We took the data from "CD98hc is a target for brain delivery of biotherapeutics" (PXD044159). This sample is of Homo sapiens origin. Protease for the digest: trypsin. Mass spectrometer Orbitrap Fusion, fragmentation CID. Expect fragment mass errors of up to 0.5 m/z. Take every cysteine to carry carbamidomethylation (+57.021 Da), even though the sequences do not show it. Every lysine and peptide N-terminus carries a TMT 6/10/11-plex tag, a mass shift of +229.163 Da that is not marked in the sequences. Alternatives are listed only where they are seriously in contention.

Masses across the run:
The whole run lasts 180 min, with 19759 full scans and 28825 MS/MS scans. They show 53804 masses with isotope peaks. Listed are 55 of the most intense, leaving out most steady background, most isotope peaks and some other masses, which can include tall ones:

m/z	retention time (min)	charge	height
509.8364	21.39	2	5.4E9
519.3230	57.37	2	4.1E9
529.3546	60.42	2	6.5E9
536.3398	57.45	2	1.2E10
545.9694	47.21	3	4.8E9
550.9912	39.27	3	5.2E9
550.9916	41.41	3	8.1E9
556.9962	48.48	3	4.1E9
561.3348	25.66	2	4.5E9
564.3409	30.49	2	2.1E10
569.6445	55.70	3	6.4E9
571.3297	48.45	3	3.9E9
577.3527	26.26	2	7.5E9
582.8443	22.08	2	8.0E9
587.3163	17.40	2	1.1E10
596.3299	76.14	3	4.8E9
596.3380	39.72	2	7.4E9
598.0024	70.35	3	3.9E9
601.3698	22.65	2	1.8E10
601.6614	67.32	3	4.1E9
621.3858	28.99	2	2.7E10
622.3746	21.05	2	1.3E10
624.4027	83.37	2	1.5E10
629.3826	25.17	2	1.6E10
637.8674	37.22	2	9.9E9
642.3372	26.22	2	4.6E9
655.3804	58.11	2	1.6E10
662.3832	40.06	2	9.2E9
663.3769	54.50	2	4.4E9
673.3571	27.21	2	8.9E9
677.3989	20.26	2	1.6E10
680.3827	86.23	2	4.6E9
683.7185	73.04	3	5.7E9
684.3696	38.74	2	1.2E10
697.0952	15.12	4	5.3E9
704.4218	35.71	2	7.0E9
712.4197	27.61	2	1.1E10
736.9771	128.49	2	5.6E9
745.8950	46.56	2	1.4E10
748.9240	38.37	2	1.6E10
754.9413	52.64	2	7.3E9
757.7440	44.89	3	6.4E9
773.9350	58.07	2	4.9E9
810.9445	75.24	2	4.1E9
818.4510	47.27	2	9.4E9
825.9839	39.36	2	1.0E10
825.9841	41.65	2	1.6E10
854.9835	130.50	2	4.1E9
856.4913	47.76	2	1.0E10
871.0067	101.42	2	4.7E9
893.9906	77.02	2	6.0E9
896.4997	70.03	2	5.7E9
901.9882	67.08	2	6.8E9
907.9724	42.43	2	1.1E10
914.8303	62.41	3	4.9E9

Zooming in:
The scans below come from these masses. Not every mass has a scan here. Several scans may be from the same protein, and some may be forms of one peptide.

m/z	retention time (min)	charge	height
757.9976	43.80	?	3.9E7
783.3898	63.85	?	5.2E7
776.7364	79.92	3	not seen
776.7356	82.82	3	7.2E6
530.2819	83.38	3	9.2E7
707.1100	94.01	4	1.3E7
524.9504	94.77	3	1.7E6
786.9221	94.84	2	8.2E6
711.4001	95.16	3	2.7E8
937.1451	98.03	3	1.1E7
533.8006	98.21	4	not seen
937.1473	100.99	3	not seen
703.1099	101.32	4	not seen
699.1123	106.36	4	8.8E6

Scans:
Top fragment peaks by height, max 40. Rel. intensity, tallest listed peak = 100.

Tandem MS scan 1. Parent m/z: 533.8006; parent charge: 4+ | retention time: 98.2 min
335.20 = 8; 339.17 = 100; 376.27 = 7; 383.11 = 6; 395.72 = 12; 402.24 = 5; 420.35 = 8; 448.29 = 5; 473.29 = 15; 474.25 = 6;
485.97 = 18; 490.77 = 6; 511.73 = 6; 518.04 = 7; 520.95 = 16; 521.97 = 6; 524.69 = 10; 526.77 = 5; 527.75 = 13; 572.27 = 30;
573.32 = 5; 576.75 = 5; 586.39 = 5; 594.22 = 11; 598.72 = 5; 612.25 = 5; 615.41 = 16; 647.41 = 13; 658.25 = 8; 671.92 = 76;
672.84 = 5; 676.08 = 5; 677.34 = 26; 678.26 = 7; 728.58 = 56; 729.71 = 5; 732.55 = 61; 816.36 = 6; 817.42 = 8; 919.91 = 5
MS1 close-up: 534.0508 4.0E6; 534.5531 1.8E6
Peaks accounted for:
y1 376.27
y4 677.34
y4^2+ 339.17
y5^2+ 395.72
y10^2+ 647.41
y11^2+ 676.08
y12^2+ 732.55
b2 402.24
b4 572.27
b11^2+ 615.41
b12^2+ 671.92
b13^2+ 728.58
b4 13C 573.32
y4 13C 678.26
Match: GDP[Oxidation]GPP[Oxidation]GPPPVILP[Oxidation]GMK 0.55; else GDP[Oxidation]GPP[Oxidation]GPPPVILPGM[Oxidation]K 0.15
Same sequence; the site is what is uncertain.
From: Collagen alpha-2(IV) chain (COL4A2, P08572), if the peptide is right

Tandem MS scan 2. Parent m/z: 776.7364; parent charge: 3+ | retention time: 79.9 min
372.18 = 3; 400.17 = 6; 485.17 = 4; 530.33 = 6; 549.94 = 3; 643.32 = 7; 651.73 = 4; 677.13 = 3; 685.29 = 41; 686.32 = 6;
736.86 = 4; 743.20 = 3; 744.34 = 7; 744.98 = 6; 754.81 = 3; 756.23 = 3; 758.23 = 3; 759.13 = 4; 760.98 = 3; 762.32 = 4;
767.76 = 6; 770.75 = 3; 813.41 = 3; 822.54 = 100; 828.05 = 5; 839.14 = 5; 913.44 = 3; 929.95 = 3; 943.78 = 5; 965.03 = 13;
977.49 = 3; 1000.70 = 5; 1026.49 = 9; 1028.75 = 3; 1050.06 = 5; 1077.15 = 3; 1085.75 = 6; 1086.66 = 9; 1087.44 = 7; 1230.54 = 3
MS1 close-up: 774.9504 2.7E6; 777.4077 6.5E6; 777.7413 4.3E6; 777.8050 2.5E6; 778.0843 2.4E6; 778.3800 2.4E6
Peaks accounted for:
y9 913.44
y10 1026.49
y12 1230.54
y14^2+ 758.23
y16^2+ 822.54
y19^2+ 965.03
b2 400.17
b5 685.29
b6 756.23
b7 813.41
b11^2+ 651.73
b13^2+ 736.86
b18^2+ 1000.70
a2 372.18
b5 13C 686.32
Match: GLP[Oxidation]GDAGREGFP[Oxidation]GPP[Oxidation]GFIGPR 0.60; else GLP[Oxidation]GDAGREGFP[Oxidation]GP[Oxidation]PGFIGPR 0.15
Same sequence; the site is what is uncertain.
From: Collagen alpha-2(IV) chain (COL4A2, P08572), if the peptide is right

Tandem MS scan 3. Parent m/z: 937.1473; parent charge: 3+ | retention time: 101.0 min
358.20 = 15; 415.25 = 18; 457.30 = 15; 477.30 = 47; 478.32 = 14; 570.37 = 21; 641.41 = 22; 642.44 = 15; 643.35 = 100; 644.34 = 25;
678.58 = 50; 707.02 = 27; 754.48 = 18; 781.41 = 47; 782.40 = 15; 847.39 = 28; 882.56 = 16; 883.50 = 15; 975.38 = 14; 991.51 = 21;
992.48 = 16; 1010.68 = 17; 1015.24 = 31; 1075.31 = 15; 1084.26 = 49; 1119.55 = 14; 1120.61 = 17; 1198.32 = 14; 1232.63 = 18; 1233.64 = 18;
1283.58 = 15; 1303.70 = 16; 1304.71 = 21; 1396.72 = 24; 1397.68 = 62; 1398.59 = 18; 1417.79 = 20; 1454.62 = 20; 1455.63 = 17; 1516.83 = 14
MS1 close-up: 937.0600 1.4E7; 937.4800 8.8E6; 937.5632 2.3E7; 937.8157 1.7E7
Peaks accounted for:
y6 643.35
y8 847.39
y9 975.38
y13^2+ 678.58
y14^2+ 707.02
y20^2+ 1015.24
y24^2+ 1198.32
b2 415.25
b6 781.41
b10 1120.61
b11 1283.58
b12 1397.68
b13 1454.62
b19^2+ 1010.68
b20^2+ 1084.26
b20-H2O^2+ 1075.31
y6 13C 644.34
b6 13C 782.40
b12 13C 1398.59
b13 13C 1455.63
Match: GQP[Oxidation]GPVGPQGYNGPP[Oxidation]GLQGFP[Oxidation]GLQGR 0.35
From: Collagen alpha-2(IV) chain (COL4A2, P08572), if the peptide is right

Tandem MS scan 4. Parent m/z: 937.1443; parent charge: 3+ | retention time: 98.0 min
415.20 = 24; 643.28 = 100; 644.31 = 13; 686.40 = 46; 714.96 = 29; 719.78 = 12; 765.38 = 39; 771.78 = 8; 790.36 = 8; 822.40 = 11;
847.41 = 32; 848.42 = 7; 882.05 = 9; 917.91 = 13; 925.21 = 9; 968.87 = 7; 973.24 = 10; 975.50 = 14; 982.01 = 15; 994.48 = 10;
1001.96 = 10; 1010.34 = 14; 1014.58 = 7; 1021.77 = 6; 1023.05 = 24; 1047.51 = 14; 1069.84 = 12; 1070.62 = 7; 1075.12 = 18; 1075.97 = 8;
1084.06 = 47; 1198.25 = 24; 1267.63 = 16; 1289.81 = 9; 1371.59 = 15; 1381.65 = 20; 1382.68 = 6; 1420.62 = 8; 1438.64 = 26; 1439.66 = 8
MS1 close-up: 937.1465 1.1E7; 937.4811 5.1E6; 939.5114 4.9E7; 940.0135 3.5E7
Peaks accounted for:
y6 643.28
y7 790.36
y8 847.41
y9 975.50
y13 1371.59
y13^2+ 686.40
y14^2+ 714.96
y15^2+ 771.78
y17^2+ 882.05
y19^2+ 994.48
y20^2+ 1023.05
y24^2+ 1198.25
b2 415.20
b6 765.38
b7 822.40
b9 1047.51
b11 1267.63
b12 1381.65
b13 1438.64
b13^2+ 719.78
b17^2+ 917.91
b18^2+ 982.01
b19^2+ 1010.34
b20^2+ 1084.06
b24^2+ 1289.81
b13-H2O 1420.62
b20-H2O^2+ 1075.12
b19-H2O^2+ or b19-NH3^2+ 1001.96
y6 13C 644.31
y8 13C 848.42
b12 13C 1382.68
b13 13C 1439.66
Match: GQPGPVGPQGYNGP[Oxidation]P[Oxidation]GLQGFP[Oxidation]GLQGR 0.40
From: Collagen alpha-2(IV) chain (COL4A2, P08572), if the peptide is right

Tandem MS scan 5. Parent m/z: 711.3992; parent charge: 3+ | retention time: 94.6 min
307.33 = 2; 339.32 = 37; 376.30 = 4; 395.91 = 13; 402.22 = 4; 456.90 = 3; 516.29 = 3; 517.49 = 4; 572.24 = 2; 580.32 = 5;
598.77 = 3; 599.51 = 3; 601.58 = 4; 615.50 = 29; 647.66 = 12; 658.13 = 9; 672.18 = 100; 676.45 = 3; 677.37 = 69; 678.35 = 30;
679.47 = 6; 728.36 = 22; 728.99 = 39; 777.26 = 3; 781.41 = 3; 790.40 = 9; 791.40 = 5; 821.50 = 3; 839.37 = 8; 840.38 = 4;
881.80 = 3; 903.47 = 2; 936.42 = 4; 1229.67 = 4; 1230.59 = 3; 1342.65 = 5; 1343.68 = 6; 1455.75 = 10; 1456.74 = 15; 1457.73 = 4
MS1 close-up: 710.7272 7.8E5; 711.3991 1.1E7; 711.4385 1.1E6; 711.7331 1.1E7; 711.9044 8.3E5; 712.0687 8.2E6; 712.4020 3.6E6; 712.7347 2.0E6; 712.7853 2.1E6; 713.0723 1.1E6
Peaks accounted for:
y1 376.30
y3 580.32
y4 677.37
y4^2+ 339.32
y5 790.40
y5^2+ 395.91
y6 903.47
y9^2+ 598.77
y10^2+ 647.66
y13^2+ 781.41
b2 402.22
b4 572.24
b7 839.37
b8 936.42
b9^2+ 517.49
b11 1229.67
b11^2+ 615.50
b12 1342.65
b12^2+ 672.18
b13 1455.75
b13^2+ 728.36
y4 13C 678.35
y5 13C 791.40
b7 13C 840.38
b11 13C 1230.59
Match: GDP[Oxidation]GPP[Oxidation]GPPPVILPGM[Oxidation]K 0.50; else GDP[Oxidation]GPP[Oxidation]GPPPVILP[Oxidation]GMK 0.15
Same sequence; the site is what is uncertain.
From: Collagen alpha-2(IV) chain (COL4A2, P08572), if the peptide is right

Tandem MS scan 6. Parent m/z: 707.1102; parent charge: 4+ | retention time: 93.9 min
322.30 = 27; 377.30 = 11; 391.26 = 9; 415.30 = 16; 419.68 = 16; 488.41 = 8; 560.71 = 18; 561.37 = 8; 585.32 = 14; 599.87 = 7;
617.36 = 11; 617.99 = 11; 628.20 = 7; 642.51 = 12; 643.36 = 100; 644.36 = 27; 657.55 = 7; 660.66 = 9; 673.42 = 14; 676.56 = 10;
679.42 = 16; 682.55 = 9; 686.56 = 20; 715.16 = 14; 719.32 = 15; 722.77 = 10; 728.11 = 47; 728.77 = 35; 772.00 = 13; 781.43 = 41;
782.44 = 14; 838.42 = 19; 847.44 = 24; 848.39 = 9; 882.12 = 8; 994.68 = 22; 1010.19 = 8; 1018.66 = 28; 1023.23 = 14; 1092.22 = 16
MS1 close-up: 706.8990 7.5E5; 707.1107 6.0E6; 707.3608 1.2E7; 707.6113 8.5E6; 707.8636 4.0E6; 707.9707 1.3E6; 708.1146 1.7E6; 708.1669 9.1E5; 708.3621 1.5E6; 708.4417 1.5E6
Peaks accounted for:
y6 643.36
y6^2+ 322.30
y8 847.44
y9^2+ 488.41
y13^2+ 686.56
y14^2+ 715.16
y15^2+ 772.00
y17^2+ 882.12
y19^2+ 994.68
y20^2+ 1023.23
b2 415.30
b4 585.32
b6 781.43
b6^2+ 391.26
b7 838.42
b11^2+ 642.51
b13^2+ 728.11
b19^2+ 1018.66
b20^2+ 1092.22
y6 13C 644.36
b6 13C 782.44
y8 13C 848.39
Match: GQP[Oxidation]GPVGPQGYNGP[Oxidation]P[Oxidation]GLQGFP[Oxidation]GLQGR 0.40
From: Collagen alpha-2(IV) chain (COL4A2, P08572), if the peptide is right

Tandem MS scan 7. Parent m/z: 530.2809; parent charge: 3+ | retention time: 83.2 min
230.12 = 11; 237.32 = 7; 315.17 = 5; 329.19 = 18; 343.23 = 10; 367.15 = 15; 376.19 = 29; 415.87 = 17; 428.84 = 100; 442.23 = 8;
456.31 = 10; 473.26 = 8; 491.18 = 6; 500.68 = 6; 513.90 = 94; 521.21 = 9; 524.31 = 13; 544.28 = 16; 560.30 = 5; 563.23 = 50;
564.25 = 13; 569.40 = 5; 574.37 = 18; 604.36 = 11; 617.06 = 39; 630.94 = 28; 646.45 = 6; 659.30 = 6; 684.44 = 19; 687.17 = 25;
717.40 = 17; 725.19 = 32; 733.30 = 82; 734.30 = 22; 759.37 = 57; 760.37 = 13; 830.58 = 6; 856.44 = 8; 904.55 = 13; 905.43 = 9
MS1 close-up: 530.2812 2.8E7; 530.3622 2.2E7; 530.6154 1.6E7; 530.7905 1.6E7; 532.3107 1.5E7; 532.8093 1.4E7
Peaks accounted for:
y3 329.19
y4 442.23
y6 646.45
y7 759.37
y8 856.44
y8^2+ 428.84
y10^2+ 513.90
b3 563.23
b5 733.30
b5^2+ 367.15
b6^2+ 415.87
b8^2+ 500.68
b9^2+ 574.37
b10^2+ 630.94
prec-H2O^3+ 524.31
b3 13C 564.25
b5 13C 734.30
y7 13C 760.37
Match: EGFP[Oxidation]GPP[Oxidation]GFIGPR 0.75
From: Collagen alpha-2(IV) chain (COL4A2, P08572), if the peptide is right

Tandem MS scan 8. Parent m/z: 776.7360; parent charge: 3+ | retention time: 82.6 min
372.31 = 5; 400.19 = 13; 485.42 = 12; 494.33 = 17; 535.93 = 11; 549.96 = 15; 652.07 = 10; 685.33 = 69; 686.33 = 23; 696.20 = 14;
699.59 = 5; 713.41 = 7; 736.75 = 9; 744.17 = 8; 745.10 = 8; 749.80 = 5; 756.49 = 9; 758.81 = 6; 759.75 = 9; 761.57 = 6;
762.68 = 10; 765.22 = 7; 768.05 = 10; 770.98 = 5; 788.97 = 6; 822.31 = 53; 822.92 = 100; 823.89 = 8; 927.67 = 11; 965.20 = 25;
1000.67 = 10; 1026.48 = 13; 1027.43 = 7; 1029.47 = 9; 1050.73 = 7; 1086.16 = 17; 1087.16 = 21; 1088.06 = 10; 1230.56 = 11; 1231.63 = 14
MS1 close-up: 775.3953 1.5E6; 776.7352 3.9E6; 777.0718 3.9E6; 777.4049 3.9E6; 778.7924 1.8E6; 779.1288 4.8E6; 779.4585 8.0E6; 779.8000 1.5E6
Peaks accounted for:
y10 1026.48
y12 1230.56
y14^2+ 758.81
y16^2+ 822.31
y19^2+ 965.20
b2 400.19
b5 685.33
b6 756.49
b8^2+ 485.42
b9^2+ 549.96
b11^2+ 652.07
b13^2+ 736.75
b18^2+ 1000.67
b19^2+ 1029.47
a2 372.31
prec-H2O^3+ 770.98
b5 13C 686.33
y10 13C 1027.43
Match: GLP[Oxidation]GDAGREGFP[Oxidation]GPP[Oxidation]GFIGPR 0.65
From: Collagen alpha-2(IV) chain (COL4A2, P08572), if the peptide is right

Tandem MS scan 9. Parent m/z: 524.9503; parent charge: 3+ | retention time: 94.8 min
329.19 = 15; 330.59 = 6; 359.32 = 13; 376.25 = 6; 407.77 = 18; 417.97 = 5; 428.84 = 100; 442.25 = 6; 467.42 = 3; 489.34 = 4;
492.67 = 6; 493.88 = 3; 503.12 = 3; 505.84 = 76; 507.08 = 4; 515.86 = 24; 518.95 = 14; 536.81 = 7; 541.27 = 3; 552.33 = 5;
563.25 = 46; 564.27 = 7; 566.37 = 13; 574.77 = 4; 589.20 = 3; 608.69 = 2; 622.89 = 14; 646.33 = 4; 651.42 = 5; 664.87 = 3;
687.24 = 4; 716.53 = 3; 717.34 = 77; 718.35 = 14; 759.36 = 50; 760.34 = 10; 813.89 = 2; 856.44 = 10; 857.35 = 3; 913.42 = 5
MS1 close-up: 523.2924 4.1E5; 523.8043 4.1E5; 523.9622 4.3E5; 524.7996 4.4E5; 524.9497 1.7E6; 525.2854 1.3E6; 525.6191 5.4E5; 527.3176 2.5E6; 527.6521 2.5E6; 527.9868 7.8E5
Peaks accounted for:
y3 329.19
y4 442.25
y6 646.33
y7 759.36
y8 856.44
y8^2+ 428.84
y9 913.42
y10^2+ 505.84
b3 563.25
b5 717.34
b6^2+ 407.77
b9^2+ 566.37
b10^2+ 622.89
b11^2+ 651.42
b1 or b5^2+ 359.32
prec-H2O^3+ 518.95
b3 13C 564.27
b5 13C 718.35
y7 13C 760.34
y8 13C 857.35
Match: EGFPGPP[Oxidation]GFIGPR 0.90
From: Collagen alpha-2(IV) chain (COL4A2, P08572)

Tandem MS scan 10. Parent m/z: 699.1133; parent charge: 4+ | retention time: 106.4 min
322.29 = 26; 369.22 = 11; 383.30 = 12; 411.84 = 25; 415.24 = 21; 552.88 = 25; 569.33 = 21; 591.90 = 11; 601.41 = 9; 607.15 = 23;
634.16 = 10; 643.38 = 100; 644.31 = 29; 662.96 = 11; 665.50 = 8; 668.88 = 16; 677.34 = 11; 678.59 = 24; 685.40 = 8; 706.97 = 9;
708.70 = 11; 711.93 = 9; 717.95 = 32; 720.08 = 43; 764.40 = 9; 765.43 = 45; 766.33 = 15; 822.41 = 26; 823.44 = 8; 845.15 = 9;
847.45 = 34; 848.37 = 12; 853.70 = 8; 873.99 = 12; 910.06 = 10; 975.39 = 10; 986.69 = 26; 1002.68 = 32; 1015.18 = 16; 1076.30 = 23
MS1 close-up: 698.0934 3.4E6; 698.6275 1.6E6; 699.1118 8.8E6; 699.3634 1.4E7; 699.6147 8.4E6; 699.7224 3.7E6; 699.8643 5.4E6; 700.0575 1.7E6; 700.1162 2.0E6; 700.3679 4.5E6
Peaks accounted for:
y6 643.38
y6^2+ 322.29
y8 847.45
y9 975.39
y13^2+ 678.59
y14^2+ 706.97
y17^2+ 873.99
y19^2+ 986.69
y20^2+ 1015.18
b2 415.24
b4 569.33
b6 765.43
b7 822.41
b13^2+ 720.08
b16^2+ 853.70
b17^2+ 910.06
b19^2+ 1002.68
b20^2+ 1076.30
y6 13C 644.31
b6 13C 766.33
b7 13C 823.44
y8 13C 848.37
Match: GQPGPVGPQGYNGPP[Oxidation]GLQGFP[Oxidation]GLQGR 0.35
From: Collagen alpha-2(IV) chain (COL4A2, P08572), if the peptide is right

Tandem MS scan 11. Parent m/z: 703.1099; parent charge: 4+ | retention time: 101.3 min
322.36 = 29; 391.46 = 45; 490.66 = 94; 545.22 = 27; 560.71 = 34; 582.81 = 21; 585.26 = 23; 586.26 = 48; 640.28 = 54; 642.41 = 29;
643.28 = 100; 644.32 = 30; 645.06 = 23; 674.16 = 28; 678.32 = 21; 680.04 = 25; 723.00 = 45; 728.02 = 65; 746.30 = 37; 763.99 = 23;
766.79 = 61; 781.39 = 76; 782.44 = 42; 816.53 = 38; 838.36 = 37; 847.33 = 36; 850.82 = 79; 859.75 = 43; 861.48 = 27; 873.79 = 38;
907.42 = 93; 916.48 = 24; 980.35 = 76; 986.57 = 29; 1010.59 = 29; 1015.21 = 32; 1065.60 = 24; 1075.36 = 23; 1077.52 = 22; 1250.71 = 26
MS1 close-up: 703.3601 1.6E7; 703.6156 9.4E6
Peaks accounted for:
y6 643.28
y6^2+ 322.36
y8 847.33
y10^2+ 545.22
y13^2+ 678.32
y15^2+ 763.99
y17^2+ 873.79
y19^2+ 986.57
y20^2+ 1015.21
b4 585.26
b6 781.39
b7 838.36
b11^2+ 642.41
b13^2+ 728.02
b16^2+ 861.48
b19^2+ 1010.59
b20-H2O^2+ or b20-NH3^2+ 1075.36
y6 13C 644.32
b6 13C 782.44
Match: GQP[Oxidation]GPVGPQGYNGPP[Oxidation]GLQGFP[Oxidation]GLQGR 0.35
From: Collagen alpha-2(IV) chain (COL4A2, P08572), if the peptide is right

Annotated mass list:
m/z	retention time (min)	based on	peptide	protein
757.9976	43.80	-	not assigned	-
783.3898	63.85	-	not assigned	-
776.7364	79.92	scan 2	GLP[Oxidation]GDAGREGFP[Oxidation]GPP[Oxidation]GFIGPR (uncertain)	COL4A2, if the peptide is right
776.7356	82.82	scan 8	GLP[Oxidation]GDAGREGFP[Oxidation]GPP[Oxidation]GFIGPR (uncertain)	COL4A2, if the peptide is right
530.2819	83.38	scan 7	EGFP[Oxidation]GPP[Oxidation]GFIGPR (uncertain)	COL4A2, if the peptide is right
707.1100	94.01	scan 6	GQP[Oxidation]GPVGPQGYNGP[Oxidation]P[Oxidation]GLQGFP[Oxidation]GLQGR (only a guess)	COL4A2, if the peptide is right
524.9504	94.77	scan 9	EGFPGPP[Oxidation]GFIGPR	COL4A2
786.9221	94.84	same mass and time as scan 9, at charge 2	EGFPGPP[Oxidation]GFIGPR	COL4A2
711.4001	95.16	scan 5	GDP[Oxidation]GPP[Oxidation]GPPPVILPGM[Oxidation]K (uncertain)	COL4A2, if the peptide is right
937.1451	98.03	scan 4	GQPGPVGPQGYNGP[Oxidation]P[Oxidation]GLQGFP[Oxidation]GLQGR (only a guess)	COL4A2, if the peptide is right
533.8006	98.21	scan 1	GDP[Oxidation]GPP[Oxidation]GPPPVILP[Oxidation]GMK (uncertain)	COL4A2, if the peptide is right
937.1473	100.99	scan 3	GQP[Oxidation]GPVGPQGYNGPP[Oxidation]GLQGFP[Oxidation]GLQGR (only a guess)	COL4A2, if the peptide is right
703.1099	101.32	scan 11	GQP[Oxidation]GPVGPQGYNGPP[Oxidation]GLQGFP[Oxidation]GLQGR (only a guess)	COL4A2, if the peptide is right
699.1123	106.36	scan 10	GQPGPVGPQGYNGPP[Oxidation]GLQGFP[Oxidation]GLQGR (only a guess)	COL4A2, if the peptide is right